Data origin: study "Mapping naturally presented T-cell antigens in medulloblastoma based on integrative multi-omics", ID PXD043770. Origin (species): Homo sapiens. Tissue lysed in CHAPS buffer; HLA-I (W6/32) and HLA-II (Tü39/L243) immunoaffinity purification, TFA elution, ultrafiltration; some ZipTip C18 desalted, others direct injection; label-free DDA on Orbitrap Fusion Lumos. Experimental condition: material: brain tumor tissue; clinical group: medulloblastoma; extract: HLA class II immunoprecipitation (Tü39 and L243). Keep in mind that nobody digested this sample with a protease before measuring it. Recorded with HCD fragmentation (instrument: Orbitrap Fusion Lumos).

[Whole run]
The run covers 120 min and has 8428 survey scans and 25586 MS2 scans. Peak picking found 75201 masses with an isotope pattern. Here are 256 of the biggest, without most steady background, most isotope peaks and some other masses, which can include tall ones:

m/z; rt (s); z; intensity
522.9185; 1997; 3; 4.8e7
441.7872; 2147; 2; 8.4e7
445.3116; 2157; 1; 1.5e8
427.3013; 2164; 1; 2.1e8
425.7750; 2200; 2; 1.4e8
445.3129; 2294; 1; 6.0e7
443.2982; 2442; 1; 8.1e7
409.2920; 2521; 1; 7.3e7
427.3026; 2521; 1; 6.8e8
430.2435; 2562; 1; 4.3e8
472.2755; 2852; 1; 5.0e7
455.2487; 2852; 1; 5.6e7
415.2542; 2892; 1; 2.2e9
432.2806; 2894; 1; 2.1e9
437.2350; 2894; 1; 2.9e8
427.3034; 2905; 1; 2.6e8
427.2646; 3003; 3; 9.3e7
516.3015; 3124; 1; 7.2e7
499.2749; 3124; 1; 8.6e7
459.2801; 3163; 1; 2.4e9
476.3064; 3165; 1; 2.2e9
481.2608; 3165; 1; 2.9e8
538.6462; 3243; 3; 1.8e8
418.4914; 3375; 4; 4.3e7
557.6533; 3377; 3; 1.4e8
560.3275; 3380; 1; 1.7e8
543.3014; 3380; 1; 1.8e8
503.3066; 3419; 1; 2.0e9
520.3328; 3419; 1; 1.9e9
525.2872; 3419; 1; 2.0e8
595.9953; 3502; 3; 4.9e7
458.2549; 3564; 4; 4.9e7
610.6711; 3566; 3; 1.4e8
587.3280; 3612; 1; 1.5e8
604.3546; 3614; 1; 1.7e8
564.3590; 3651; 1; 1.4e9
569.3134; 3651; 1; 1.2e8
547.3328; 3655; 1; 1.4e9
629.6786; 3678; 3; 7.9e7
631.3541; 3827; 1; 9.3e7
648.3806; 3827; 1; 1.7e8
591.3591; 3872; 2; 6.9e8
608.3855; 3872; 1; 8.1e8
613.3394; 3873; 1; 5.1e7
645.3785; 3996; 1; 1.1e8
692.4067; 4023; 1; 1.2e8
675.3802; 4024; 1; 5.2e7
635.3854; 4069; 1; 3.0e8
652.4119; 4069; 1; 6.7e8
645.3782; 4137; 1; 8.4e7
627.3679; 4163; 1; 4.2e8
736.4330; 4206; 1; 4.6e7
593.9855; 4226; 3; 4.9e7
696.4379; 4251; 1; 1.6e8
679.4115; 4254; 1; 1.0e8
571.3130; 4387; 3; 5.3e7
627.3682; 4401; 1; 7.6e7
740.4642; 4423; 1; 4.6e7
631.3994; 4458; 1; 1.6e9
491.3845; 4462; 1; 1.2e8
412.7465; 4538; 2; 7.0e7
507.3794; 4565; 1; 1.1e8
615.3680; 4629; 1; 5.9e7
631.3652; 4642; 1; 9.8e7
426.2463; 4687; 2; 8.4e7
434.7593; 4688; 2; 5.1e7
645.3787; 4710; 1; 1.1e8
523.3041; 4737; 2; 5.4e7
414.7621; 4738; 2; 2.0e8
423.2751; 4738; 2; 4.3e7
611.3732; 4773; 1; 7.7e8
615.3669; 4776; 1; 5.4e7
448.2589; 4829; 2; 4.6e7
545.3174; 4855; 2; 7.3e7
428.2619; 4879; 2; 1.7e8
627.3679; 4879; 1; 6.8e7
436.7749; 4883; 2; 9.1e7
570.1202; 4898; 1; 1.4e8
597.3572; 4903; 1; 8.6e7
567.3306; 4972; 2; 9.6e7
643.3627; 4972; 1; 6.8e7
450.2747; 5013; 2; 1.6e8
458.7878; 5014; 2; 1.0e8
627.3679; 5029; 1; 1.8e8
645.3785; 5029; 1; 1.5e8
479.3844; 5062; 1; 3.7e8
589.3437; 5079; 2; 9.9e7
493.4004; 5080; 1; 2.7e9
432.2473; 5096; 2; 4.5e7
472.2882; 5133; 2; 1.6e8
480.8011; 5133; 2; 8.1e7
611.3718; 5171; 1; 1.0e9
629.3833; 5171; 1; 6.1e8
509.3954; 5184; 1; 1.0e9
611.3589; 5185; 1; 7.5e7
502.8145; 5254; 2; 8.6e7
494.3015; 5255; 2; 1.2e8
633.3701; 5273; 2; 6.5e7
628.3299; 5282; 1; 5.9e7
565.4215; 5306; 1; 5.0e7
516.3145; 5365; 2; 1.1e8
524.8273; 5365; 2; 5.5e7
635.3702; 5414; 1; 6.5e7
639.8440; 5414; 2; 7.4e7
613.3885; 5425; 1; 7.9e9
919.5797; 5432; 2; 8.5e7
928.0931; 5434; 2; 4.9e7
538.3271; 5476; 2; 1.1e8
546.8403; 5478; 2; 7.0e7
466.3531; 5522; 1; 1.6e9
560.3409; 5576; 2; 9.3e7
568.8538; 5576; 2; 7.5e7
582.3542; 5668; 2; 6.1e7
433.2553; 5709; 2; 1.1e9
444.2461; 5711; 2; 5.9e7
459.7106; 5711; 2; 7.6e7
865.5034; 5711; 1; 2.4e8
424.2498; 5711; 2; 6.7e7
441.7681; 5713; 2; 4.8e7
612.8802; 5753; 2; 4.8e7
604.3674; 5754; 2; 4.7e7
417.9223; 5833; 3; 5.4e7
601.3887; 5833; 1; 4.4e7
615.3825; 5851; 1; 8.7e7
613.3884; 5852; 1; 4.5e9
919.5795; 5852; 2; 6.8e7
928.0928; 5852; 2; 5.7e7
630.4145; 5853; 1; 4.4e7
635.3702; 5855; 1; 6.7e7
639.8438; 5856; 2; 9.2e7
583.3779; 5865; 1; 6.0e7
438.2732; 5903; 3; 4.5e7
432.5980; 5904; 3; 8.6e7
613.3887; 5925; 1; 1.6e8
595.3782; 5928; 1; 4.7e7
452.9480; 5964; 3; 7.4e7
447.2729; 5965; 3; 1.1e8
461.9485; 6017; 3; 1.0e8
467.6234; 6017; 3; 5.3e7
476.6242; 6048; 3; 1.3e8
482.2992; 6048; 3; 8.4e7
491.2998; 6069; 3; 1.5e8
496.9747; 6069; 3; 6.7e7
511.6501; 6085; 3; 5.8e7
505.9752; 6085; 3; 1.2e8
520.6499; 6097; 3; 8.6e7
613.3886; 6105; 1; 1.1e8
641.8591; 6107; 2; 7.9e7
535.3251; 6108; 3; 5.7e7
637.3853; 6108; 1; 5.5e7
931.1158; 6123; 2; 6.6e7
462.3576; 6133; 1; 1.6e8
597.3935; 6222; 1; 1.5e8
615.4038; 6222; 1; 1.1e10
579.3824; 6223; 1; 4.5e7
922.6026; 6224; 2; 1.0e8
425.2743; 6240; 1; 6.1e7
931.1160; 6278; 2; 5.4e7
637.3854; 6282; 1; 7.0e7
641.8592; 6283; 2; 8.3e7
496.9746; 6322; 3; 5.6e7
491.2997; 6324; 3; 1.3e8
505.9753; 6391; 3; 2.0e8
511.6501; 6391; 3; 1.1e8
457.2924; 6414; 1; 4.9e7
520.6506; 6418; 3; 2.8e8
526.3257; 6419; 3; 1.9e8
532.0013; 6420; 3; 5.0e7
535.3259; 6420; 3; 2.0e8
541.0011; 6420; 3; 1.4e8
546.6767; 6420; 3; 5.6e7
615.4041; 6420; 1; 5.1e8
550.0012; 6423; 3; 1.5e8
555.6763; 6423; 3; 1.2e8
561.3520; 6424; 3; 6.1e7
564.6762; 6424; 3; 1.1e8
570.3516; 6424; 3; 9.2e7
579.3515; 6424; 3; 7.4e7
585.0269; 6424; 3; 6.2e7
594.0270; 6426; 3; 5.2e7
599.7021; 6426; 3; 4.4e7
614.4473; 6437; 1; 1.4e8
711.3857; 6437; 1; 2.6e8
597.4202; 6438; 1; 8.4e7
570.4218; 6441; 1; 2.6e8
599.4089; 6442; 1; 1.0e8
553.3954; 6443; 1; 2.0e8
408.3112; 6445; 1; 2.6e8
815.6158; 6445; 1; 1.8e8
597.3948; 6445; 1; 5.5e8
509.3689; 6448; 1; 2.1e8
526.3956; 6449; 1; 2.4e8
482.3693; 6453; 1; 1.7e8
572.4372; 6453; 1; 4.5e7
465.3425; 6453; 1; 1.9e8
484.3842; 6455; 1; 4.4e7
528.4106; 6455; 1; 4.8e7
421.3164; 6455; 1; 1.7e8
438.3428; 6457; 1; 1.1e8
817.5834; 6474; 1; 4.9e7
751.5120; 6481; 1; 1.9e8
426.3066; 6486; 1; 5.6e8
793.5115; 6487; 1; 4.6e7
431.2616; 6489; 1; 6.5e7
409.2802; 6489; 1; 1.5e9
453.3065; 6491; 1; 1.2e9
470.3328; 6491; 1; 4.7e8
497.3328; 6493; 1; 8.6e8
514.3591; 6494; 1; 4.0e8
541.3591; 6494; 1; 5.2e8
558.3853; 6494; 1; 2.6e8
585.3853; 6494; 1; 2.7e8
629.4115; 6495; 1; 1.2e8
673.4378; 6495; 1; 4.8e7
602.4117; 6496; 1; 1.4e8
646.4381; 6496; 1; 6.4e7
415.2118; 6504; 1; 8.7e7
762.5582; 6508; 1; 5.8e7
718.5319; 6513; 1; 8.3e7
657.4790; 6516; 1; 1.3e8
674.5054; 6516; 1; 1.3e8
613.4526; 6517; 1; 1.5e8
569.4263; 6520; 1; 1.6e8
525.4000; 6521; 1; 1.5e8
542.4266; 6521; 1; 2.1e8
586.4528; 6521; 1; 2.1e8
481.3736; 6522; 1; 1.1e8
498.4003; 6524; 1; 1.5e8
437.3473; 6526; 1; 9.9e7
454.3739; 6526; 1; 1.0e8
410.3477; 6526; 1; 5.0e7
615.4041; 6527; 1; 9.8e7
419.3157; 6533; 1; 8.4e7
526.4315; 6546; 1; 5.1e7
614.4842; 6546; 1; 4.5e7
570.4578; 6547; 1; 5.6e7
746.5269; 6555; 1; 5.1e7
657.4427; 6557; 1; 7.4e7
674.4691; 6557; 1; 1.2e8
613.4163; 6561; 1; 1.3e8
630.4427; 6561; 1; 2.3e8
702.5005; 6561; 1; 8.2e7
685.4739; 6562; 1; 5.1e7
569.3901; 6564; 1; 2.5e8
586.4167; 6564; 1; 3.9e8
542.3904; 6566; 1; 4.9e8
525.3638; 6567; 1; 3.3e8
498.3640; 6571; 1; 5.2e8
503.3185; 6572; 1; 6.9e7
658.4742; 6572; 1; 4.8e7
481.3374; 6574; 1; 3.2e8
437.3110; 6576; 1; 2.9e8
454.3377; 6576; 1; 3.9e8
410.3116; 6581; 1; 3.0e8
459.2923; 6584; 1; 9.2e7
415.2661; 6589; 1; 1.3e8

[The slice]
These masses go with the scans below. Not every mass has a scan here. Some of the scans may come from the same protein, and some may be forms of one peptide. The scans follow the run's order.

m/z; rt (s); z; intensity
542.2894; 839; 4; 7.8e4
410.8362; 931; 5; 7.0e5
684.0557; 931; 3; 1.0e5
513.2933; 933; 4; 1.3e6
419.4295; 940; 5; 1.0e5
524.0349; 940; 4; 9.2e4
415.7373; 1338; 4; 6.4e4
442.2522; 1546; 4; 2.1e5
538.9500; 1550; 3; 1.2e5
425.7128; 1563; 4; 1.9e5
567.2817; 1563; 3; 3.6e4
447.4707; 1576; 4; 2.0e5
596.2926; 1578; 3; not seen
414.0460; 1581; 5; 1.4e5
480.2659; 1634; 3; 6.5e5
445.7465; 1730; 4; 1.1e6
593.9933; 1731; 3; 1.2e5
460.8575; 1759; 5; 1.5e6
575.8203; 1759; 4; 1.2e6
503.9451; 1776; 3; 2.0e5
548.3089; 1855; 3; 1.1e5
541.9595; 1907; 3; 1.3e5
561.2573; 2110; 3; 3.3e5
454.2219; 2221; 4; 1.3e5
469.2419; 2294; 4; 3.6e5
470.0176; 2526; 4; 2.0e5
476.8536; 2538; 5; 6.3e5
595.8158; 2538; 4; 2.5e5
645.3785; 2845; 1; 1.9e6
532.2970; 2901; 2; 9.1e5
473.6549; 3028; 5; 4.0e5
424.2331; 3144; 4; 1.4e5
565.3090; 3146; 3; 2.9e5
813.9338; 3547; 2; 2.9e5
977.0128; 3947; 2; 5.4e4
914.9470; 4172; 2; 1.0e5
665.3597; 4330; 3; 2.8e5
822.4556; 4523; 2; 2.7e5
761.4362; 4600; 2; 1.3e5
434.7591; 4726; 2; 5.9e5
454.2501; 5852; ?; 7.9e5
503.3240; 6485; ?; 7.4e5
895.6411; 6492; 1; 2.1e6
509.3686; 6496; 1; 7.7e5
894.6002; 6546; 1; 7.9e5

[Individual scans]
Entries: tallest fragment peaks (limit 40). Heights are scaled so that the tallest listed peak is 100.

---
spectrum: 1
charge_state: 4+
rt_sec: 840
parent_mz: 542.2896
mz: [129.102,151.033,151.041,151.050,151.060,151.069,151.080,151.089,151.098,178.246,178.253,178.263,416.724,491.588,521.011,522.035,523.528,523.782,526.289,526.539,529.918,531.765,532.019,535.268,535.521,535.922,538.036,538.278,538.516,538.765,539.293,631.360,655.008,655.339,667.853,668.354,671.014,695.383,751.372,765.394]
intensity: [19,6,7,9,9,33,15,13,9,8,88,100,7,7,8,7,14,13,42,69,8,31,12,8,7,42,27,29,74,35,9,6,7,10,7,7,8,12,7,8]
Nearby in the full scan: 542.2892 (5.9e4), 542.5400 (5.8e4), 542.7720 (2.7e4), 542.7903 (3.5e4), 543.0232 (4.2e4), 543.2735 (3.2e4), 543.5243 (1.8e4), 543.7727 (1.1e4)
Best candidate: RPPTSVGHYKM[Oxidation]VKHRGDKG
P(correct): 60%
From: Beta-1,4-galactosyltransferase 3 (B4GALT3, O60512), if the peptide is right
Annotation: 151.080 = y(3)-H2O^2, 416.724 = b(8)^2, 526.289 = p-CH4SO^4, 526.539 = p-CH4SO^4+i, 538.036 = p-NH3^4, 539.293 = b(5), 655.008 = b(17)^3, 655.339 = b(17)^3+i, 667.853 = y(11)^2, 668.354 = y(11)^2+i, 695.383 = b(7)

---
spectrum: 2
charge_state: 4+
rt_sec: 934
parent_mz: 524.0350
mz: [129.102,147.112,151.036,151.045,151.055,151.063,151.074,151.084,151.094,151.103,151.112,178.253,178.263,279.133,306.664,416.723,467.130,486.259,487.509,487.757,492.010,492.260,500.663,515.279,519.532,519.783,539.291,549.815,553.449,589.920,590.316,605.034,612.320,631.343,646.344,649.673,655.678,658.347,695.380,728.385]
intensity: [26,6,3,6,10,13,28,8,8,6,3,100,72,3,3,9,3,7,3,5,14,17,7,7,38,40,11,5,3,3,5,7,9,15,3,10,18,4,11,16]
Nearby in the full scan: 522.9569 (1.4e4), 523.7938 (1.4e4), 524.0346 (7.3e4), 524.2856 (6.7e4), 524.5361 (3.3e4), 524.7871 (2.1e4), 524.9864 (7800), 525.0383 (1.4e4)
Best candidate: RPPTSVGHYKMVKHRGDK
P(correct): 90%
From: Beta-1,4-galactosyltransferase 3 (B4GALT3, O60512)
Annotation: 129.102 = y(1)-H2O, 147.112 = y(1), 306.664 = y(5)^2, 416.723 = b(8)^2, 519.532 = p-H2O^4, 519.783 = p-NH3^4, 539.291 = b(5), 549.815 = y(9)^2, 612.320 = y(5), 631.343 = y(10)^2, 646.344 = y(17)^3, 649.673 = b(17)^3, 695.380 = b(7), 728.385 = y(12)^2

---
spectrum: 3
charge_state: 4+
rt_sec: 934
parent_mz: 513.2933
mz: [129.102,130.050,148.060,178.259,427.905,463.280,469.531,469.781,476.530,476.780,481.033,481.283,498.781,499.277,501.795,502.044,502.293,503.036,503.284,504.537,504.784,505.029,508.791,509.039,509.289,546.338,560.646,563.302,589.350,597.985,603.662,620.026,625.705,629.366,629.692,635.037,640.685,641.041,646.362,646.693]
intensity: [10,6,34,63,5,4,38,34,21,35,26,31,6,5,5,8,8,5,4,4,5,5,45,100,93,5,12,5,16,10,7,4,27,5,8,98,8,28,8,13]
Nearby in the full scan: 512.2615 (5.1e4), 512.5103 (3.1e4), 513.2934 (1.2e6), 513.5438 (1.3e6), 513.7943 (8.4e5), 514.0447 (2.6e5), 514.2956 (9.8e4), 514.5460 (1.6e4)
Best candidate: IKERIERVKKAREEHE
P(correct): 99%
From: Hsc70-interacting protein (ST13, P50502)
Annotation: 130.050 = y(1)-H2O, 148.060 = y(1), 427.905 = y(10)^3, 463.280 = b(7)^2, 508.791 = p-H2O^4, 509.039 = p-NH3^4, 509.289 = p-NH3^4+i, 546.338 = b(13)^3, 560.646 = y(13)^3, 563.302 = y(9)^2, 589.350 = b(14)^3, 603.662 = y(14)^3, 635.037 = b(15)^3, 646.362 = y(15)^3, 646.693 = y(15)^3+i

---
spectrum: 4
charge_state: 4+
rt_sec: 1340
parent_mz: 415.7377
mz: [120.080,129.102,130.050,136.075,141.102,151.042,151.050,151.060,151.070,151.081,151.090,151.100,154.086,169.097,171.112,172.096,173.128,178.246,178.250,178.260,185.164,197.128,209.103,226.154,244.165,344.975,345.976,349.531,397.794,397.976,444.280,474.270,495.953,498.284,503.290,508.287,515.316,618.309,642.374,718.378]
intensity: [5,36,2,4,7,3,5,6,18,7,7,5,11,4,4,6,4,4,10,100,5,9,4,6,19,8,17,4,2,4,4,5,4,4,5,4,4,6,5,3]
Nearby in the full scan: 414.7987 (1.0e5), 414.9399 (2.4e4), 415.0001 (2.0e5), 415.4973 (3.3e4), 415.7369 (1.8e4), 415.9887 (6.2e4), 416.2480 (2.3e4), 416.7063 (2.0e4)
Best candidate: APAHAARAKEAAASLPK
P(correct): 90%
From: Fibronectin type III domain-containing protein 1 (FNDC1, Q4ZHG4)
Annotation: 129.102 = y(1)-H2O, 141.102 = a(2), 169.097 = b(2), 226.154 = y(2)-H2O, 244.165 = y(2), 397.976 = y(16)^4, 444.280 = y(4), 474.270 = y(14)^3, 515.316 = y(5), 642.374 = y(13)^2

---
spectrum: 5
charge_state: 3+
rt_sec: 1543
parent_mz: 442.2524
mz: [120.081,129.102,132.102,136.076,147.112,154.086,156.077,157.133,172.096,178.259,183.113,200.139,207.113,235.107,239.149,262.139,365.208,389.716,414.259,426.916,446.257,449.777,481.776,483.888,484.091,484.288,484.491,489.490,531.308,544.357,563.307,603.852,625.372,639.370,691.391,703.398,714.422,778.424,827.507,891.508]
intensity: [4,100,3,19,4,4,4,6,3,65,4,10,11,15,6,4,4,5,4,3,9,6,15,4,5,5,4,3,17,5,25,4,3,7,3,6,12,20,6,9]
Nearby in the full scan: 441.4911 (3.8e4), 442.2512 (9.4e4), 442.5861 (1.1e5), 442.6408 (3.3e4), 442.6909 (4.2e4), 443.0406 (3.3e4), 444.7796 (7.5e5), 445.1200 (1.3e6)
Best candidate: AKYAISM[Oxidation]ARKIG
P(correct): 99%
From: Plastin-2 (LCP1, P13796)
Annotation: 136.076 = immonium Y, 183.113 = b(2)-NH3, 200.139 = b(2), 389.716 = y(7)^2, 414.259 = y(8)-CH4SO^2, 446.257 = y(8)^2, 449.777 = y(9)-CH4SO^2, 481.776 = y(9)^2, 531.308 = y(10)-CH4SO^2, 544.357 = y(5), 563.307 = y(10)^2, 691.391 = y(6), 714.422 = y(7)-CH4SO, 778.424 = y(7), 827.507 = y(8)-CH4SO, 891.508 = y(8)

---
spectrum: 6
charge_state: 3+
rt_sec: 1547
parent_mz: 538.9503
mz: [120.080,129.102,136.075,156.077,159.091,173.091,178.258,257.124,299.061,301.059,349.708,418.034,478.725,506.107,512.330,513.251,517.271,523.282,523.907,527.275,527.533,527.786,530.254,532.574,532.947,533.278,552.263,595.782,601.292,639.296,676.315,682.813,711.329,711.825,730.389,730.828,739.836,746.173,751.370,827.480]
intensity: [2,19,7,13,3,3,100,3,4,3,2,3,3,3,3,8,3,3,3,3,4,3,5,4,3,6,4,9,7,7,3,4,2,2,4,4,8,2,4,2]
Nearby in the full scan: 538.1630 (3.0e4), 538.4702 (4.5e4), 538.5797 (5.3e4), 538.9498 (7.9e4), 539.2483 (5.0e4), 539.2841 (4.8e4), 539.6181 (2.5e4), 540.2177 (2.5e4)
Best candidate: IRNKWSTQASSVTH
P(correct): 99%
From: Fibronectin type III domain-containing protein 1 (FNDC1, Q4ZHG4)
Annotation: 156.077 = y(1), 159.091 = immonium W, 257.124 = y(2), 349.708 = b(5)^2, 512.330 = b(4), 530.254 = y(5), 532.947 = p-H2O^3, 533.278 = p-NH3^3, 552.263 = y(10)^2, 601.292 = y(6), 711.329 = y(7)-H2O, 730.389 = b(13)^2, 751.370 = y(13)^2

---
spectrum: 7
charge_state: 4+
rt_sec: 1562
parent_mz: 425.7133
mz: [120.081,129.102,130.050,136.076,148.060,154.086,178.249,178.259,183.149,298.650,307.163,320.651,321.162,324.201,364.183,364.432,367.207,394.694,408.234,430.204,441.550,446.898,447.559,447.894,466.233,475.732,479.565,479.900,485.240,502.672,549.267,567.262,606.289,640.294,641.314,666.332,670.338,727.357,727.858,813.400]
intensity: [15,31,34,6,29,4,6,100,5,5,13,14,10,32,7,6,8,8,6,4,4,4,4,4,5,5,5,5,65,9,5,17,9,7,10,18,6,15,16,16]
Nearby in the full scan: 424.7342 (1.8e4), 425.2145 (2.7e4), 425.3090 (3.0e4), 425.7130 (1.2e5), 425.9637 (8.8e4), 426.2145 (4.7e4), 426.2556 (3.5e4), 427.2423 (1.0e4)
Best candidate: GGKNFHFVHRSADVE
P(correct): 90%
From: Delta-1-pyrroline-5-carboxylate dehydrogenase, mitochondrial (ALDH4A1, P30038)
Annotation: 120.081 = immonium F, 130.050 = y(1)-H2O, 148.060 = y(1), 321.162 = b(6)^2, 394.694 = b(7)^2, 430.204 = RSAD internal, 446.898 = b(12)^3, 485.240 = b(13)^3, 641.314 = b(6), 727.357 = b(13)^2, 727.858 = b(13)^2+i

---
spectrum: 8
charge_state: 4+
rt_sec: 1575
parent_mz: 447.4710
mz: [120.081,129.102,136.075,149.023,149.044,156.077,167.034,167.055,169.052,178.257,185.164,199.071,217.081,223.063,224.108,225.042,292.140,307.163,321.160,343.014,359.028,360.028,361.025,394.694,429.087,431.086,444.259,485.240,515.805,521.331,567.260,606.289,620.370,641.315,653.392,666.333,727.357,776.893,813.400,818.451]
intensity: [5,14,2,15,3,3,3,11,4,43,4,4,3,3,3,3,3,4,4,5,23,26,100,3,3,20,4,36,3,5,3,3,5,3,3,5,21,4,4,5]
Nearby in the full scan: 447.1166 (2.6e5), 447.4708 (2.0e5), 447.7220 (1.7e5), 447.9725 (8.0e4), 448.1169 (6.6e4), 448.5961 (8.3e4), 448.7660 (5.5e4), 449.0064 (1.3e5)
Relative to scan 7, this peptide measures about 87.03 Da heavier. The peaks in common include that scan's b(6), b(6)^2, b(7)^2, b(13)^2 and b(13)^3.
Best candidate: GGKNFHFVHRSADVES
P(correct): 90%
From: Delta-1-pyrroline-5-carboxylate dehydrogenase, mitochondrial (ALDH4A1, P30038)
Annotation: 120.081 = immonium F, 217.081 = y(2)-H2O, 321.160 = b(6)^2, 394.694 = b(7)^2, 485.240 = b(13)^3, 641.315 = b(6), 727.357 = b(13)^2, 776.893 = b(14)^2

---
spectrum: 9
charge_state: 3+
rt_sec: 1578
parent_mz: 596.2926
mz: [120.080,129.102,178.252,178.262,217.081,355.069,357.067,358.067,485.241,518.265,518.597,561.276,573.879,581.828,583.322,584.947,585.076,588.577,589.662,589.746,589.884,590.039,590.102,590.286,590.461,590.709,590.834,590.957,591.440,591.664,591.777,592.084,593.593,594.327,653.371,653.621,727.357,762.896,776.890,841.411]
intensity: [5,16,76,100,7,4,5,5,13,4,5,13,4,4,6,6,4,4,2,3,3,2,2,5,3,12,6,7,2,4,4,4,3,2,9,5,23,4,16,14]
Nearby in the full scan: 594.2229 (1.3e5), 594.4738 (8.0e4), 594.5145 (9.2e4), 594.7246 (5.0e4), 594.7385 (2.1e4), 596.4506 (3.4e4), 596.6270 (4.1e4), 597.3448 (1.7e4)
Best candidate: GGKNFHFVHRSADVES
P(correct): 60%
From: Delta-1-pyrroline-5-carboxylate dehydrogenase, mitochondrial (ALDH4A1, P30038), if the peptide is right
Annotation: 120.080 = immonium F, 217.081 = y(2)-H2O, 590.286 = p-H2O^3, 727.357 = b(13)^2, 776.890 = b(14)^2, 841.411 = b(15)^2

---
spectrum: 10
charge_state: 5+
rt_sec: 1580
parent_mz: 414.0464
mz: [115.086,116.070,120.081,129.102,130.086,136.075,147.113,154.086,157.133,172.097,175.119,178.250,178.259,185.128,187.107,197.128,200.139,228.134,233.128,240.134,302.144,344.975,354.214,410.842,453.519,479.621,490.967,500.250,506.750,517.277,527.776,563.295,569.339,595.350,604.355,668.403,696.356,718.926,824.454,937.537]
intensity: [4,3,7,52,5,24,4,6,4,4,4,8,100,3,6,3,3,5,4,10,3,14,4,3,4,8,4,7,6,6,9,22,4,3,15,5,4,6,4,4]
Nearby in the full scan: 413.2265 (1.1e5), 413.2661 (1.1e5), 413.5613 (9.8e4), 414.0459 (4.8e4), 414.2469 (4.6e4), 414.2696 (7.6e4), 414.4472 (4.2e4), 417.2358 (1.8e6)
Best candidate: KQPYITKAAKLKEKYEK
P(correct): 99%
From: High mobility group protein B3 (HMGB3, O15347)
Annotation: 120.081 = b(2)-H2O^2, 129.102 = y(1)-H2O, 130.086 = y(1)-NH3, 136.075 = immonium Y, 147.113 = y(1), 240.134 = b(2)-NH3, 354.214 = b(3), 479.621 = y(12)^3, 500.250 = b(4)-NH3, 517.277 = b(4), 595.350 = y(10)-H2O^2, 604.355 = y(10)^2, 668.403 = y(11)^2, 696.356 = y(5), 718.926 = y(12)^2, 824.454 = y(6), 937.537 = y(7)

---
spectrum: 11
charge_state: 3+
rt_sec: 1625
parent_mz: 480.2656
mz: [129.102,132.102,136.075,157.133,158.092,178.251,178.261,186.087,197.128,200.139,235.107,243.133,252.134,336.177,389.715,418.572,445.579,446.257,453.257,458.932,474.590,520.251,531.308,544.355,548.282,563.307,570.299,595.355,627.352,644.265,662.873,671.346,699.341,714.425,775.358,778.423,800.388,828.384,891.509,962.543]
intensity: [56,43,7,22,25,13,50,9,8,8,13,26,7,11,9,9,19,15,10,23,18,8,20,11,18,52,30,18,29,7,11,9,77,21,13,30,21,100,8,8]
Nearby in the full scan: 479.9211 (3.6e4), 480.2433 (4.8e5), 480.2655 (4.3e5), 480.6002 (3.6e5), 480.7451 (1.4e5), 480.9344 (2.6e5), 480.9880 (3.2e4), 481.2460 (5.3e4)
Relative to scan 5, the neutral mass is about 114.04 Da heavier. The peaks in common include scan 5's y(5), y(7), y(7)^2, y(8), y(8)^2 and y(10)^2.
Best candidate: NAKYAISM[Oxidation]ARKIG
P(correct): 99%
From: Plastin-2 (LCP1, P13796)
Annotation: 136.075 = immonium Y, 158.092 = a(2), 186.087 = b(2), 389.715 = y(7)^2, 418.572 = y(11)^3, 446.257 = y(8)^2, 458.932 = p-CH4SO^3, 474.590 = p-NH3^3, 531.308 = y(10)-CH4SO^2, 544.355 = y(5), 548.282 = b(5), 563.307 = y(10)^2, 595.355 = y(11)-CH4SO^2, 627.352 = y(11)^2, 662.873 = y(12)^2, 714.425 = y(7)-CH4SO, 778.423 = y(7), 891.509 = y(8), 962.543 = y(9)

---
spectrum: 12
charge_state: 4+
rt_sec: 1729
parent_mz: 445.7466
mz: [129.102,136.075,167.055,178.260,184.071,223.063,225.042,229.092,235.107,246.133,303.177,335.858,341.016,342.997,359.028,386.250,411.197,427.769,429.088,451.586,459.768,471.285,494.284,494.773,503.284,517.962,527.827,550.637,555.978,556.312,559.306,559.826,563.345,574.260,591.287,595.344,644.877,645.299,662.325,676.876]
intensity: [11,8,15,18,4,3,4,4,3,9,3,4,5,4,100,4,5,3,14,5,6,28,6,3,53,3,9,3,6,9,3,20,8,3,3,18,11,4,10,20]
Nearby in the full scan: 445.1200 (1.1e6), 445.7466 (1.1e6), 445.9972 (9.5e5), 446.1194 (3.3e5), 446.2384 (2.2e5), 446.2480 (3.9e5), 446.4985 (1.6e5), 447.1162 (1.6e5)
Best candidate: NNAKYAISM[Oxidation]ARKIGAR
P(correct): 99%
From: Plastin-2 (LCP1, P13796)
Annotation: 136.075 = immonium Y, 229.092 = b(2), 235.107 = YA internal, 303.177 = y(3), 335.858 = y(9)^3, 386.250 = y(7)^2, 411.197 = b(4)-NH3, 427.769 = y(8)-CH4SO^2, 451.586 = y(12)^3, 459.768 = y(8)^2, 471.285 = y(9)-CH4SO^2, 494.284 = y(13)^3, 494.773 = y(9)-NH3^2, 503.284 = y(9)^2, 517.962 = y(14)^3, 527.827 = y(10)-CH4SO^2, 555.978 = y(15)^3, 556.312 = y(15)^3+i, 559.826 = y(10)^2, 563.345 = y(11)-CH4SO^2, 574.260 = b(5)-NH3, 591.287 = b(5), 595.344 = y(11)^2, 644.877 = y(12)-CH4SO^2, 645.299 = b(6)-NH3, 662.325 = b(6), 676.876 = y(12)^2

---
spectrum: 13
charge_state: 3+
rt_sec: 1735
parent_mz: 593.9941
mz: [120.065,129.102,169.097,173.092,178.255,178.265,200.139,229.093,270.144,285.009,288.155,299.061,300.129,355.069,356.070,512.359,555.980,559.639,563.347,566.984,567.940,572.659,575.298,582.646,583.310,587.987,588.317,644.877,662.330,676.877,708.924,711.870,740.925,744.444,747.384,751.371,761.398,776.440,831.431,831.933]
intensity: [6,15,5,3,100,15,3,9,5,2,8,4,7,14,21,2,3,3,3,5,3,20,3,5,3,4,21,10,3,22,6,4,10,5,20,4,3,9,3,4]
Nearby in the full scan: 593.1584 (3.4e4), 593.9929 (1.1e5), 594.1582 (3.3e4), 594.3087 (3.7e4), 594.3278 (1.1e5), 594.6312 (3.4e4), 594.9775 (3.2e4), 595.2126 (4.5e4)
Same neutral mass as scan 12, in a different charge state and at about the same time. The peaks in common include scan 12's b(2), b(6), y(12)^2 and y(15)^3.
Best candidate: NNAKYAISM[Oxidation]ARKIGAR
P(correct): 90%
From: Plastin-2 (LCP1, P13796)
Annotation: 229.093 = b(2), 300.129 = b(3), 555.980 = y(15)^3, 572.659 = p-CH4SO^3, 587.987 = p-H2O^3, 588.317 = p-NH3^3, 644.877 = y(12)-CH4SO^2, 662.330 = b(6), 676.877 = y(12)^2, 708.924 = y(13)-CH4SO^2, 740.925 = y(13)^2, 744.444 = y(14)-CH4SO^2, 776.440 = y(14)^2

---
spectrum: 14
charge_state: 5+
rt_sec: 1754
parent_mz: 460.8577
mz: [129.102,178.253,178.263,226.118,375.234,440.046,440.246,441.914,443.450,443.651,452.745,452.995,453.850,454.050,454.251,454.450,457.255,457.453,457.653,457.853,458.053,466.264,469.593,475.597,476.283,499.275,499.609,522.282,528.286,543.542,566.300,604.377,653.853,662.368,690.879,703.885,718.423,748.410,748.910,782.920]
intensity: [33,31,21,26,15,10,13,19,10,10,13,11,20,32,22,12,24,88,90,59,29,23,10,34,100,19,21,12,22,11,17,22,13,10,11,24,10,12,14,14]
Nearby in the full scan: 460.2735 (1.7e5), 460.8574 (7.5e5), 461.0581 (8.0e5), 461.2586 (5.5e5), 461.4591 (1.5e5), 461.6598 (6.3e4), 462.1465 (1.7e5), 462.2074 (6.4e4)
Best candidate: LTYRRRLSYNTASNKTRLS
P(correct): 90%
From: Large ribosomal subunit protein eL34 (RPL34, P49207)
Annotation: 375.234 = y(3), 441.914 = b(10)^3, 457.255 = p-H2O^5, 457.453 = p-NH3^5, 457.653 = p-NH3^5+i, 457.853 = p-NH3^5+2i, 458.053 = p-NH3^5+3i, 475.597 = b(11)^3, 476.283 = y(4), 499.275 = b(12)^3, 499.609 = b(12)^3+i, 528.286 = b(13)^3, 566.300 = b(14)^3, 604.377 = y(5), 653.853 = b(10)-NH3^2, 662.368 = b(10)^2, 703.885 = b(11)-H2O^2, 718.423 = y(6), 748.410 = b(12)^2, 748.910 = b(12)^2+i, 782.920 = b(13)-H2O^2

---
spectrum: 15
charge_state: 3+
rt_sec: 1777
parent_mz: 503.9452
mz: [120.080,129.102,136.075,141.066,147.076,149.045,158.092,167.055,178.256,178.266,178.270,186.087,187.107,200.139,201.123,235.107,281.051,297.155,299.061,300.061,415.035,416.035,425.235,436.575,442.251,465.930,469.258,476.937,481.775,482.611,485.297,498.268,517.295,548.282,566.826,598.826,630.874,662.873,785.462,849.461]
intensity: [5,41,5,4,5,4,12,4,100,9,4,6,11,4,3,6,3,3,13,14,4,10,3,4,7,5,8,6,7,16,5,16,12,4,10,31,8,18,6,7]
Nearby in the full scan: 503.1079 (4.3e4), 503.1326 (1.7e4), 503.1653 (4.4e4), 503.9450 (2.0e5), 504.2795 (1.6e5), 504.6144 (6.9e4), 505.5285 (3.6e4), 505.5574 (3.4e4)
Against scan 11, this peptide measures about 71.04 Da heavier. Recurring here: that scan's b(2) and b(5). Moved by the same mass, divided by the ion's charge: that scan's y(7) to 849.461 (y(8) here), y(7)^2 to 425.235 (y(8)^2 here), y(8)^2 to 481.775 (y(9)^2 here), y(10)^2 to 598.826 (y(11)^2 here), y(11)^2 to 662.873 (y(12)^2 here).
Best candidate: NAKYAISM[Oxidation]ARKIGA
P(correct): 90%
From: Plastin-2 (LCP1, P13796)
Annotation: 136.075 = immonium Y, 147.076 = y(2), 158.092 = a(2), 186.087 = b(2), 297.155 = b(3)-NH3, 425.235 = y(8)^2, 442.251 = y(12)^3, 465.930 = y(13)^3, 481.775 = y(9)^2, 482.611 = p-CH4SO^3, 485.297 = y(10)-CH4SO^2, 498.268 = p-NH3^3, 517.295 = y(10)^2, 548.282 = b(5), 566.826 = y(11)-CH4SO^2, 598.826 = y(11)^2, 630.874 = y(12)-CH4SO^2, 662.873 = y(12)^2, 785.462 = y(8)-CH4SO, 849.461 = y(8)

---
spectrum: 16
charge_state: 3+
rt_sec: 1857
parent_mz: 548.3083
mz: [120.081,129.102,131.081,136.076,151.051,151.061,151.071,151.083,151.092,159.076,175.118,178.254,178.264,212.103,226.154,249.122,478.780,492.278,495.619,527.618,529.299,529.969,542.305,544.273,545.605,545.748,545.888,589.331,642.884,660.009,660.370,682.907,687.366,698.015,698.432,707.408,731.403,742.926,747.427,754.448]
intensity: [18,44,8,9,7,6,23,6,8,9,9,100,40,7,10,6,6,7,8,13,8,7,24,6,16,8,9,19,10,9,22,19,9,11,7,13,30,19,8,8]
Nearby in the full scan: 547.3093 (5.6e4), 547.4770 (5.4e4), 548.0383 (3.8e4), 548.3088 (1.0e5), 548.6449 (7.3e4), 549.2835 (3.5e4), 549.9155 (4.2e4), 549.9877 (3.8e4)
Best candidate: GTAEKLSPKAATLAER
P(correct): 99%
From: Serpin H1 (SERPINH1, P50454)
Annotation: 131.081 = a(2), 159.076 = b(2), 175.118 = y(1), 212.103 = b(3)-H2O, 478.780 = y(9)^2, 492.278 = b(10)^2, 495.619 = y(14)^3, 529.299 = y(15)^3, 542.305 = p-H2O^3, 589.331 = y(5), 642.884 = y(12)^2, 660.370 = y(6), 687.366 = b(7), 707.408 = y(13)^2, 731.403 = y(7), 742.926 = y(14)^2

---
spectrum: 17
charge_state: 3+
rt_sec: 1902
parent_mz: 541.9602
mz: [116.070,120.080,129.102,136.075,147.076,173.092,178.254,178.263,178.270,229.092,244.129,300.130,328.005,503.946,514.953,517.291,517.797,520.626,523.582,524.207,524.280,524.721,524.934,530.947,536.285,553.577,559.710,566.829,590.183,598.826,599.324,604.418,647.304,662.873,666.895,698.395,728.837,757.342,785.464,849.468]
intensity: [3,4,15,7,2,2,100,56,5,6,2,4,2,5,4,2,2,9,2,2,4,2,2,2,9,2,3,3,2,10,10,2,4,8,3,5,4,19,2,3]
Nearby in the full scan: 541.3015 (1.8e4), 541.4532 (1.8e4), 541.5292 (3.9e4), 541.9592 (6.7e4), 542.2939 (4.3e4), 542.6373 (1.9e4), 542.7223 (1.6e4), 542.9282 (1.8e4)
Relative to scan 15, the neutral mass is about 114.04 Da heavier. Shared peaks include scan 15's y(2), y(8), y(10)^2, y(11)^2 and y(12)^2. Moved by the same mass, divided by the ion's charge: scan 15's b(2) to 300.130 (b(3) here), y(13)^3 to 503.946 (y(14)^3 here).
Best candidate: NNAKYAISM[Oxidation]ARKIGA
P(correct): 90%
From: Plastin-2 (LCP1, P13796)
Annotation: 136.075 = immonium Y, 147.076 = y(2), 229.092 = b(2), 300.130 = b(3), 503.946 = y(14)^3, 517.291 = y(10)^2, 517.797 = y(10)^2+i, 520.626 = p-CH4SO^3, 536.285 = p-NH3^3, 566.829 = y(11)-CH4SO^2, 598.826 = y(11)^2, 599.324 = y(11)^2+i, 662.873 = y(12)^2, 698.395 = y(13)^2, 785.464 = y(8)-CH4SO, 849.468 = y(8)

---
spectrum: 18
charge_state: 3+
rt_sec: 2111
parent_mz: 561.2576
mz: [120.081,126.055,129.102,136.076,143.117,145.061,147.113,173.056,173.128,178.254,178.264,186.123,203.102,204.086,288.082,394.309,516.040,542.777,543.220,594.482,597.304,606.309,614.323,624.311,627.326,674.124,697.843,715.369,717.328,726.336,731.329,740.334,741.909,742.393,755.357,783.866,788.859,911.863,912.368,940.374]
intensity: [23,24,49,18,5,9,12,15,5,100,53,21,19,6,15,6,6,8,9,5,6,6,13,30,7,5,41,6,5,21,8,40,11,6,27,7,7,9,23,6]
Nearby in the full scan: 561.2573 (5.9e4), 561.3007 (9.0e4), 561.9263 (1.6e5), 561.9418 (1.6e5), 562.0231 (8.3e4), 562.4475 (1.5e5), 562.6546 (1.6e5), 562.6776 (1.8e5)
Best candidate: DGDFYRADQPRSAPS
P(correct): 99%
From: Collagen alpha-2(I) chain (COL1A2, P08123)
Annotation: 120.081 = immonium F, 136.076 = immonium Y, 145.061 = a(2), 173.056 = b(2), 203.102 = y(2), 288.082 = b(3), 542.777 = y(10)^2, 597.304 = y(6)-NH3, 614.323 = y(6), 624.311 = y(11)^2, 697.843 = y(12)^2, 731.329 = b(13)-H2O^2, 740.334 = b(13)^2, 755.357 = y(13)^2, 783.866 = y(14)^2, 788.859 = b(14)^2, 940.374 = b(8)

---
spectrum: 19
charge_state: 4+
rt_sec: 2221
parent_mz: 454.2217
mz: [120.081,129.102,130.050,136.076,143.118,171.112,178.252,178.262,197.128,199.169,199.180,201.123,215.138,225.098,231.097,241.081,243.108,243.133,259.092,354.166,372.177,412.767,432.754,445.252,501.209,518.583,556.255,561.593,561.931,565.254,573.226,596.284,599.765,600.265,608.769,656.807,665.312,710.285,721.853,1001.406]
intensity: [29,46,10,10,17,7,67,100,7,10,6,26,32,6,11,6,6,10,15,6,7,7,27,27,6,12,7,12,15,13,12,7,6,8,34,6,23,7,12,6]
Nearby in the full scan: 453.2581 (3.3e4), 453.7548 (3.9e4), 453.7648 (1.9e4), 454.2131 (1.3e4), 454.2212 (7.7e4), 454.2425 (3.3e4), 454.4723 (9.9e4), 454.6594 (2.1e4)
Best candidate: LEELLSKYQHNESHS
P(correct): 99%
From: Cysteine-rich secretory protein LCCL domain-containing 2 (CRISPLD2, Q9H0B8)
Annotation: 136.076 = immonium Y, 215.138 = a(2), 225.098 = y(2)-H2O, 243.108 = y(2), 243.133 = b(2), 354.166 = b(3)-H2O, 372.177 = b(3), 501.209 = y(8)^2, 565.254 = y(9)^2, 573.226 = y(5), 599.765 = y(10)-H2O^2, 600.265 = y(10)-H2O^2+i, 608.769 = y(10)^2, 665.312 = y(11)^2, 710.285 = y(6), 721.853 = y(12)^2, 1001.406 = y(8)

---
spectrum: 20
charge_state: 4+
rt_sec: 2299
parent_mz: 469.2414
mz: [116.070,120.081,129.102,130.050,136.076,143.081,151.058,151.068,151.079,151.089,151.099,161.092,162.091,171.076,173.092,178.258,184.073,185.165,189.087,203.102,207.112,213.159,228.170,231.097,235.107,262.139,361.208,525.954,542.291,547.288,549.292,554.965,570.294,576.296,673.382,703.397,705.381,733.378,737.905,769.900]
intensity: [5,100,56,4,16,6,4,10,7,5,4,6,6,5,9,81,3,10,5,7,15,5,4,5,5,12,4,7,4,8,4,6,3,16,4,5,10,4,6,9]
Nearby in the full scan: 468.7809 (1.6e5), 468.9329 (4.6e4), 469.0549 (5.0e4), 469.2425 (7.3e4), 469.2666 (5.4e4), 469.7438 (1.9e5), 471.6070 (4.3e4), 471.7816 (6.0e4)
Best candidate: FSTEFQRM[Oxidation]KTLQVKD
P(correct): 99%
From: Macrophage-expressed gene 1 protein (MPEG1, Q2M385)
Annotation: 120.081 = immonium F, 207.112 = a(2), 235.107 = b(2), 262.139 = y(2), 361.208 = y(3), 547.288 = y(13)^3, 576.296 = y(14)^3, 673.382 = y(11)-CH4SO^2, 703.397 = y(6), 705.381 = y(11)^2, 737.905 = y(12)-CH4SO^2, 769.900 = y(12)^2

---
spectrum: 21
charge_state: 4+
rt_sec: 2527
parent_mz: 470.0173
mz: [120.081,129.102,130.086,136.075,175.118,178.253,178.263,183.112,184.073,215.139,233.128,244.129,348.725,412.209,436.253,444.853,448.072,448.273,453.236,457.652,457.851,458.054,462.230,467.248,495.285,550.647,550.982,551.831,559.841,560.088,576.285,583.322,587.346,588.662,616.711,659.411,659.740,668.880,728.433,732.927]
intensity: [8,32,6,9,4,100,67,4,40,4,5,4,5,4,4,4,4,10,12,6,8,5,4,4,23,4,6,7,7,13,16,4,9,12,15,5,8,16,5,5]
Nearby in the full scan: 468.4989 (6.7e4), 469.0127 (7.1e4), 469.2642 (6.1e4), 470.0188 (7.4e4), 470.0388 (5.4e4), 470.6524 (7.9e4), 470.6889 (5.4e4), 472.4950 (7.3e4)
Best candidate: LNNAKYAISMARKIGAR
P(correct): 99%
From: Plastin-2 (LCP1, P13796)
Annotation: 136.075 = immonium Y, 175.118 = y(1), 495.285 = y(9)^2, 550.647 = y(15)^3, 550.982 = y(15)^3+i, 551.831 = y(10)^2, 587.346 = y(11)^2, 588.662 = y(16)^3, 668.880 = y(12)^2, 732.927 = y(13)^2

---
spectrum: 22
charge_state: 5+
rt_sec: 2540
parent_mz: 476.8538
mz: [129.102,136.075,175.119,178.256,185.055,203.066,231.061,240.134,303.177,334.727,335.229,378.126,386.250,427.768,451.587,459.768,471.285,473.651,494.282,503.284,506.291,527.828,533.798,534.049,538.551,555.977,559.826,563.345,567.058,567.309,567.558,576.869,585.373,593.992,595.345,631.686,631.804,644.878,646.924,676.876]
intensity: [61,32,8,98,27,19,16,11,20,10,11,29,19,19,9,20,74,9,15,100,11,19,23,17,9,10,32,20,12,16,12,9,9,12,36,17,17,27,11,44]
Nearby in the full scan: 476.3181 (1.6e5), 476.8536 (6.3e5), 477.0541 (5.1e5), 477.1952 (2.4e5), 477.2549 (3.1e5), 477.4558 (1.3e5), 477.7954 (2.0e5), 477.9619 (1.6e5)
Compared with scan 12, the neutral mass is about 600.28 Da heavier. Shared peaks include scan 12's y(8)^2, y(9)^2, y(10)^2, y(11)^2, y(12)^2, y(12)^3, y(13)^3 and y(15)^3.
Best candidate: DDEKLNNAKYAISM[Oxidation]ARKIGAR
P(correct): 99%
From: Plastin-2 (LCP1, P13796)
Annotation: 136.075 = immonium Y, 175.119 = y(1), 203.066 = a(2), 231.061 = b(2), 303.177 = y(3), 386.250 = y(7)^2, 427.768 = y(8)-CH4SO^2, 451.587 = y(12)^3, 459.768 = y(8)^2, 471.285 = y(9)-CH4SO^2, 494.282 = y(13)^3, 503.284 = y(9)^2, 527.828 = y(10)-CH4SO^2, 555.977 = y(15)^3, 559.826 = y(10)^2, 563.345 = y(11)-CH4SO^2, 593.992 = y(16)^3, 595.345 = y(11)^2, 631.686 = y(17)^3, 631.804 = b(11)^2, 644.878 = y(12)-CH4SO^2, 676.876 = y(12)^2

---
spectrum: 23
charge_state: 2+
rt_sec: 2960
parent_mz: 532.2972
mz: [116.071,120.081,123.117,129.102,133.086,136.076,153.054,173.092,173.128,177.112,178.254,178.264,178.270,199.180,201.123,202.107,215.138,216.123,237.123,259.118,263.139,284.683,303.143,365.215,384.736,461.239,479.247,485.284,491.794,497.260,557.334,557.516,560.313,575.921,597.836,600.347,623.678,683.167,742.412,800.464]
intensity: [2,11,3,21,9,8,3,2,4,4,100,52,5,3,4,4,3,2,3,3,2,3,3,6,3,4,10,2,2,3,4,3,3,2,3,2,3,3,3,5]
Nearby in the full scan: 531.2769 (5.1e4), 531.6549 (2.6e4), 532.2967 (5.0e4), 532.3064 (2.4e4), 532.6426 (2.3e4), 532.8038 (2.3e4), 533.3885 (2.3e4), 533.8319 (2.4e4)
Best candidate: unidentified

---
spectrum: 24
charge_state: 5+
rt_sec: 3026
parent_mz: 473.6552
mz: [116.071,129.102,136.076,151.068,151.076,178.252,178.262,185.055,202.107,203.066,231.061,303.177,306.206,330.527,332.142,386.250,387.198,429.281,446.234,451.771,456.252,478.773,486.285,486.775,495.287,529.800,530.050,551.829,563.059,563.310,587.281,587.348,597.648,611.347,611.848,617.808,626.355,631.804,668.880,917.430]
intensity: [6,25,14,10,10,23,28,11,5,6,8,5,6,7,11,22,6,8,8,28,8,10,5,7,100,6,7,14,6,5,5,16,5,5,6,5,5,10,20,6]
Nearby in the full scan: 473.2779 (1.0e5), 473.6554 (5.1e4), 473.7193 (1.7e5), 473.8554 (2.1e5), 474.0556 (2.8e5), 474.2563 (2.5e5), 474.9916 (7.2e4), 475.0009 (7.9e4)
Compared with scan 22, this peptide measures about 15.99 Da lighter. Recurring here: that scan's b(2), b(11)^2, y(3) and y(7)^2. Moved by the same mass, divided by the ion's charge: that scan's y(8)^2 to 451.771, y(9)^2 to 495.287, y(10)^2 to 551.829, y(11)^2 to 587.348, y(12)^2 to 668.880.
Best candidate: DDEKLNNAKYAISMARKIGAR
P(correct): 90%
From: Plastin-2 (LCP1, P13796)
Annotation: 136.076 = immonium Y, 203.066 = a(2), 231.061 = b(2), 303.177 = y(3), 330.527 = y(9)^3, 386.250 = y(7)^2, 451.771 = y(8)^2, 486.285 = y(9)-H2O^2, 486.775 = y(9)-NH3^2, 495.287 = y(9)^2, 551.829 = y(10)^2, 587.281 = b(10)-H2O^2, 587.348 = y(11)^2, 626.355 = y(17)^3, 631.804 = b(11)^2, 668.880 = y(12)^2

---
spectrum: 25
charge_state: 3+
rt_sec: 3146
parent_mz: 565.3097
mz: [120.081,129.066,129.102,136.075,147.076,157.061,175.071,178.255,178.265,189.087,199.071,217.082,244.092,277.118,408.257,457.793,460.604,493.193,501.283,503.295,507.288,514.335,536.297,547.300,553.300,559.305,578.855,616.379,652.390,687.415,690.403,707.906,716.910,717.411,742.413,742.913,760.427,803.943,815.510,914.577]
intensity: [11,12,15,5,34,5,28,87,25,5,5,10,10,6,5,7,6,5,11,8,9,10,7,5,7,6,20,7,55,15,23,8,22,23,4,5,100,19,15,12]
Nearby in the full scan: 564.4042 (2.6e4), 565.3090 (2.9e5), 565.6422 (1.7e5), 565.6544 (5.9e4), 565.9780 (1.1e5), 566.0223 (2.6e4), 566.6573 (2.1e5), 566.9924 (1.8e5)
Best candidate: SSSEFEIVKAIKERA
P(correct): 99%
From: Alpha-centractin (ACTR1A, P61163)
Annotation: 120.081 = immonium F, 147.076 = a(2), 157.061 = b(2)-H2O, 175.071 = b(2), 189.087 = SE-CO internal, 199.071 = SE-H2O internal, 217.082 = SE internal, 244.092 = b(3)-H2O, 277.118 = EF internal, 408.257 = y(7)^2, 457.793 = y(8)^2, 493.193 = SEFE internal, 503.295 = y(4), 507.288 = y(13)^3, 514.335 = y(9)^2, 536.297 = y(14)^3, 559.305 = p-H2O^3, 578.855 = y(10)^2, 616.379 = y(5), 652.390 = y(11)^2, 687.415 = y(6), 707.906 = y(12)-H2O^2, 716.910 = y(12)^2, 717.411 = y(12)^2+i, 760.427 = y(13)^2, 803.943 = y(14)^2, 815.510 = y(7), 914.577 = y(8)

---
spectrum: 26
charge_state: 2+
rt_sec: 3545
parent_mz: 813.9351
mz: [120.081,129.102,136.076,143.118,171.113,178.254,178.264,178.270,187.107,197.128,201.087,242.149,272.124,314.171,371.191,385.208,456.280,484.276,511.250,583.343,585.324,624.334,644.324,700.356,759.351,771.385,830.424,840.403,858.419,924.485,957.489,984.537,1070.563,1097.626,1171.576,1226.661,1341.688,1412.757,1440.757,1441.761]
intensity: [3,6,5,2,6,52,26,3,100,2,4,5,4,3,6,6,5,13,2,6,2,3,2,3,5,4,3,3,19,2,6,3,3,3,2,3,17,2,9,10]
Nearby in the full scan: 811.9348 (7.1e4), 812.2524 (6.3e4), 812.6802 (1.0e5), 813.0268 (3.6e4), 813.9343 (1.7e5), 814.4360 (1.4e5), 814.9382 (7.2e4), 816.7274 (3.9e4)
Best candidate: VAAELVSADKIEDVPA
P(correct): 99%
From: Nuclear autoantigenic sperm protein (NASP, P49321)
Annotation: 143.118 = a(2), 171.113 = b(2), 187.107 = y(2), 197.128 = VP internal, 201.087 = AE internal, 242.149 = b(3), 272.124 = AAE internal, 314.171 = AEL internal, 371.191 = b(4), 385.208 = AAEL internal, 456.280 = a(5), 484.276 = b(5), 583.343 = b(6), 957.489 = y(9), 984.537 = b(10), 1097.626 = b(11), 1226.661 = b(12), 1341.688 = b(13), 1412.757 = a(14), 1440.757 = b(14), 1441.761 = b(14)+i

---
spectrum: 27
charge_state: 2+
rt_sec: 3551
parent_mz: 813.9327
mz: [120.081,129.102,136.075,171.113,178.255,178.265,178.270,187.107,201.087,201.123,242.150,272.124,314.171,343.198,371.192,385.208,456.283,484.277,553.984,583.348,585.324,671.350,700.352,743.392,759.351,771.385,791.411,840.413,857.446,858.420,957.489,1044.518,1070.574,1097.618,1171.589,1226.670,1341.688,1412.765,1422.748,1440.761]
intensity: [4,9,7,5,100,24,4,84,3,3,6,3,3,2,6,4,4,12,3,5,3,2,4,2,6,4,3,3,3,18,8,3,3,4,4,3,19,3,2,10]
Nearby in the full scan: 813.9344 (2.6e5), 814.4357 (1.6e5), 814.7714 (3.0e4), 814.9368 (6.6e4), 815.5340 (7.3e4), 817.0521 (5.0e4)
Same precursor as scan 26 and at about the same time. Recurring here: that scan's b(5), b(6), b(11), b(12), b(13), b(14), y(2) and y(9).
Best candidate: VAAELVSADKIEDVPA
P(correct): 99%
From: Nuclear autoantigenic sperm protein (NASP, P49321)
Annotation: 171.113 = b(2), 187.107 = y(2), 201.087 = AE internal, 242.150 = b(3), 272.124 = AAE internal, 314.171 = AEL internal, 343.198 = a(4), 371.192 = b(4), 385.208 = AAEL internal, 456.283 = a(5), 484.277 = b(5), 583.348 = b(6), 671.350 = b(13)^2, 957.489 = y(9), 1044.518 = y(10), 1097.618 = b(11), 1226.670 = b(12), 1341.688 = b(13), 1412.765 = a(14), 1422.748 = b(14)-H2O, 1440.761 = b(14)

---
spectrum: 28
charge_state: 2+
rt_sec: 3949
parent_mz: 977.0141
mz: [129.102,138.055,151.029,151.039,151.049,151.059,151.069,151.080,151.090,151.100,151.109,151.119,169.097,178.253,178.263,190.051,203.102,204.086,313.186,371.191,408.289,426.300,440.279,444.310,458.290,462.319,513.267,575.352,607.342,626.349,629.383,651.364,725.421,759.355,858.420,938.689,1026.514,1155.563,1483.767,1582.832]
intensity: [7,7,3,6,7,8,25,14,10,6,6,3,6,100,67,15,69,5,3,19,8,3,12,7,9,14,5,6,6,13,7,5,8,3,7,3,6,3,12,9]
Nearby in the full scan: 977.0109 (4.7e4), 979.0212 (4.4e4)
Best candidate: AAVAAELVSADKIEDVPAPS
P(correct): 90%
From: Nuclear autoantigenic sperm protein (NASP, P49321)
Annotation: 203.102 = y(2), 313.186 = b(4), 371.191 = y(4), 513.267 = b(6), 626.349 = b(7), 725.421 = b(8), 1483.767 = b(15), 1582.832 = b(16)

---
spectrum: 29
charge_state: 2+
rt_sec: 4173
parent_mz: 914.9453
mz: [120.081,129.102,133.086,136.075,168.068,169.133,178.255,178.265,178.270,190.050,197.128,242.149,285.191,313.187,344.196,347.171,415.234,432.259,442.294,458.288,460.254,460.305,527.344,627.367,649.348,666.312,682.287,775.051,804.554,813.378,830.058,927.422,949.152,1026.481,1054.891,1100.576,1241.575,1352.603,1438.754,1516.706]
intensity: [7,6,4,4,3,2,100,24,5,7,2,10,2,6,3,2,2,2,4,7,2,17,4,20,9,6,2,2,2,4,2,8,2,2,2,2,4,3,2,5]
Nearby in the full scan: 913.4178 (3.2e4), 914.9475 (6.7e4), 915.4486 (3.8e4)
Best candidate: AGLAFQNTVNFKFEEN
P(correct): 99%
From: Macrophage-expressed gene 1 protein (MPEG1, Q2M385)
Annotation: 120.081 = immonium F, 242.149 = b(3), 285.191 = a(4), 313.187 = b(4), 432.259 = a(5), 460.254 = b(5), 666.312 = y(5), 813.378 = y(6), 927.422 = y(7), 1026.481 = y(8), 1241.575 = y(10), 1352.603 = y(11)-NH3, 1438.754 = b(13), 1516.706 = y(12)

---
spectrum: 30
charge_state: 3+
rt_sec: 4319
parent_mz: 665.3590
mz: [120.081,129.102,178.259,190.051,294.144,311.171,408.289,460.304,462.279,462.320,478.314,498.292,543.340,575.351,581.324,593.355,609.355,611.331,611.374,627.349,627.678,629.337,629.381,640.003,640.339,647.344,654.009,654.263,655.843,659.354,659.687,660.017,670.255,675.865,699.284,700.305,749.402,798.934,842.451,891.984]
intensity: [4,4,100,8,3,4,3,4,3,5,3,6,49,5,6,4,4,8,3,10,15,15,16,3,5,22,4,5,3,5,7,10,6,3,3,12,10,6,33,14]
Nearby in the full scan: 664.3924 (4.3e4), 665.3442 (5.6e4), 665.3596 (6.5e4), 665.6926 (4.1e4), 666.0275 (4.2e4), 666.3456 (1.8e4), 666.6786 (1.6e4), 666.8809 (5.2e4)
Best candidate: NPVSVFWKTVSRRFAEA
P(correct): 90%
From: ADP-ribosyl cyclase/cyclic ADP-ribose hydrolase 1 (CD38, P28907)
Annotation: 120.081 = immonium F, 294.144 = b(3)-NH3, 311.171 = b(3), 659.354 = p-H2O^3, 659.687 = p-NH3^3, 660.017 = p-NH3^3+i, 675.865 = y(11)^2, 749.402 = y(6), 798.934 = y(13)^2, 842.451 = y(14)^2, 891.984 = y(15)^2

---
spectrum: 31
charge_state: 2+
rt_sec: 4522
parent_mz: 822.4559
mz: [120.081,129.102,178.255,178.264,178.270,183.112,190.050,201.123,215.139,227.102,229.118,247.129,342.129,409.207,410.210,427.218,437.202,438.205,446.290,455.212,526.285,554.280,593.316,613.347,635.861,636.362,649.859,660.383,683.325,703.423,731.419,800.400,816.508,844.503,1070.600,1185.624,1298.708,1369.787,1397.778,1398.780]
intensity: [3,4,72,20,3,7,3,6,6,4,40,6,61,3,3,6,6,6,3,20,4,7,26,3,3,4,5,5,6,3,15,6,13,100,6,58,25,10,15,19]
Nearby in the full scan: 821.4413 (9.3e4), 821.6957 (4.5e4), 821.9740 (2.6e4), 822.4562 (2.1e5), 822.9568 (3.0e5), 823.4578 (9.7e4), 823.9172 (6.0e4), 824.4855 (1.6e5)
Best candidate: IGARVYALPEDLVEV
P(correct): 99%
From: Plastin-2 (LCP1, P13796) (or a close relative)
Annotation: 227.102 = PE internal, 229.118 = y(2)-H2O, 247.129 = y(2), 342.129 = PED internal, 455.212 = LPED internal, 554.280 = PEDLV internal, 593.316 = b(11)^2, 649.859 = b(12)^2, 660.383 = b(6), 683.325 = PEDLVE internal, 703.423 = a(7), 731.419 = b(7), 800.400 = y(7), 816.508 = a(8), 844.503 = b(8), 1070.600 = b(10), 1185.624 = b(11), 1298.708 = b(12), 1369.787 = a(13), 1397.778 = b(13), 1398.780 = b(13)+i

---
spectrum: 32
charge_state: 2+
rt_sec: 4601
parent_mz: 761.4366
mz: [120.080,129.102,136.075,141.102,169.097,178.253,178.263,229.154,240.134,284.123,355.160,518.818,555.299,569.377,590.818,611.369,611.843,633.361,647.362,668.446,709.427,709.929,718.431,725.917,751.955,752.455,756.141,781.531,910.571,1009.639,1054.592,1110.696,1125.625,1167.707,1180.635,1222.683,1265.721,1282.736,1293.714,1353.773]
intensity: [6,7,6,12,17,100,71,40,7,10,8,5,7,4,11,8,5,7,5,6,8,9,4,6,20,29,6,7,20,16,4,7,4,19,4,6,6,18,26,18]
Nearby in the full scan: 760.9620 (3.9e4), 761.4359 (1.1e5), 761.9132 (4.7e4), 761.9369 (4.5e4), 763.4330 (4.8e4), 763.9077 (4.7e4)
Best candidate: APADGTVELVRALPL
P(correct): 99%
From: Thymidine phosphorylase (TYMP, P19971)
Annotation: 141.102 = a(2), 169.097 = b(2), 229.154 = y(2), 240.134 = b(3), 284.123 = PAD internal, 355.160 = b(4), 555.299 = b(11)^2, 569.377 = y(5), 590.818 = b(12)^2, 633.361 = y(12)-NH3^2, 647.362 = b(13)^2, 668.446 = y(6), 725.917 = y(14)^2, 781.531 = y(7), 910.571 = y(8), 1009.639 = y(9), 1110.696 = y(10), 1167.707 = y(11), 1180.635 = b(12), 1265.721 = a(13), 1282.736 = y(12), 1293.714 = b(13), 1353.773 = y(13)

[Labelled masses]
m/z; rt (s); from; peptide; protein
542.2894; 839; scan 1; RPPTSVGHYKM[Oxidation]VKHRGDKG (uncertain); B4GALT3, if the peptide is right
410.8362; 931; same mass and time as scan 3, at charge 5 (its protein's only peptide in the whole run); IKERIERVKKAREEHE; ST13 (rests on one peptide)
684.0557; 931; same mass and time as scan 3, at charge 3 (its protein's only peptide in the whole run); IKERIERVKKAREEHE; ST13 (rests on one peptide)
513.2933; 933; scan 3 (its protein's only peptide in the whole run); IKERIERVKKAREEHE; ST13 (rests on one peptide)
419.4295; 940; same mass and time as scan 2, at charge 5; RPPTSVGHYKMVKHRGDK; B4GALT3
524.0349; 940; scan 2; RPPTSVGHYKMVKHRGDK; B4GALT3
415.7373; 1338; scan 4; APAHAARAKEAAASLPK; FNDC1
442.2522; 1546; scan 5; AKYAISM[Oxidation]ARKIG; LCP1
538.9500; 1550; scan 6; IRNKWSTQASSVTH; FNDC1
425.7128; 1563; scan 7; GGKNFHFVHRSADVE; ALDH4A1
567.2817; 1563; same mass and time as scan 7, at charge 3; GGKNFHFVHRSADVE; ALDH4A1
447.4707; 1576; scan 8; GGKNFHFVHRSADVES; ALDH4A1
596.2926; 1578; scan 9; GGKNFHFVHRSADVES (uncertain); ALDH4A1, if the peptide is right
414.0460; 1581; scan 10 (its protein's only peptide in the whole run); KQPYITKAAKLKEKYEK; HMGB3 (rests on one peptide)
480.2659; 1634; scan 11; NAKYAISM[Oxidation]ARKIG; LCP1
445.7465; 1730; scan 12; NNAKYAISM[Oxidation]ARKIGAR; LCP1
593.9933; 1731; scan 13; NNAKYAISM[Oxidation]ARKIGAR; LCP1
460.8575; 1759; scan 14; LTYRRRLSYNTASNKTRLS; RPL34
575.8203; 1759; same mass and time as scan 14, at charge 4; LTYRRRLSYNTASNKTRLS; RPL34
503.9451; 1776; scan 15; NAKYAISM[Oxidation]ARKIGA; LCP1
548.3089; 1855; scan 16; GTAEKLSPKAATLAER; SERPINH1
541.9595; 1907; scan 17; NNAKYAISM[Oxidation]ARKIGA; LCP1
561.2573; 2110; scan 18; DGDFYRADQPRSAPS; COL1A2
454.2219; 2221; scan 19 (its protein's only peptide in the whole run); LEELLSKYQHNESHS; CRISPLD2 (rests on one peptide)
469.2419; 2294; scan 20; FSTEFQRM[Oxidation]KTLQVKD; MPEG1
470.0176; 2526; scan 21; LNNAKYAISMARKIGAR; LCP1
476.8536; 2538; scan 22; DDEKLNNAKYAISM[Oxidation]ARKIGAR; LCP1
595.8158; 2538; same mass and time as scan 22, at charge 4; DDEKLNNAKYAISM[Oxidation]ARKIGAR; LCP1
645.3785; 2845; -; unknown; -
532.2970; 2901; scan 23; unknown; -
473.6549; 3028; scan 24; DDEKLNNAKYAISMARKIGAR; LCP1
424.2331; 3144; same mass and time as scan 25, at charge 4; SSSEFEIVKAIKERA; ACTR1A
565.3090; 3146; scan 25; SSSEFEIVKAIKERA; ACTR1A
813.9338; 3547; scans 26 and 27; VAAELVSADKIEDVPA; NASP
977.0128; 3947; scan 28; AAVAAELVSADKIEDVPAPS; NASP
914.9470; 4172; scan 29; AGLAFQNTVNFKFEEN; MPEG1
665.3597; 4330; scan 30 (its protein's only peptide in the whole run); NPVSVFWKTVSRRFAEA; CD38 (rests on one peptide)
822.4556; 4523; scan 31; IGARVYALPEDLVEV; LCP1 (or a close relative)
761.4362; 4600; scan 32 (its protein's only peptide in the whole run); APADGTVELVRALPL; TYMP (rests on one peptide)
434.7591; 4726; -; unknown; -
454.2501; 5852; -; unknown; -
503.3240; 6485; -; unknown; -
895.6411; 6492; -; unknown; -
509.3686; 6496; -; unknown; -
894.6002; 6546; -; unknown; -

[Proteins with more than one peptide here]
- Scans 4 and 6: 2 peptides of Fibronectin type III domain-containing protein 1 (FNDC1, Q4ZHG4). These scans cover residues 1093-1109 and 1701-1714 of its 1894 residues.
- Scans 5, 11, 12, 13, 15, 17, 21, 22, 24 and 31: 8 peptides of Plastin-2 (LCP1, P13796). These scans cover residues 576-607 of its 627 residues. 1 of the peptides could also come from a close relative.
- Scans 7 and 8: 2 peptides of Delta-1-pyrroline-5-carboxylate dehydrogenase, mitochondrial (ALDH4A1, P30038). These scans cover residues 316-331 of its 563 residues. Scan 9 may belong here too.
- Scans 20 and 29: 2 peptides of Macrophage-expressed gene 1 protein (MPEG1, Q2M385). These scans cover residues 129-143 and 240-255 of its 716 residues.
- Scans 26, 27 and 28: 2 peptides of Nuclear autoantigenic sperm protein (NASP, P49321). These scans cover residues 9-28 of its 788 residues.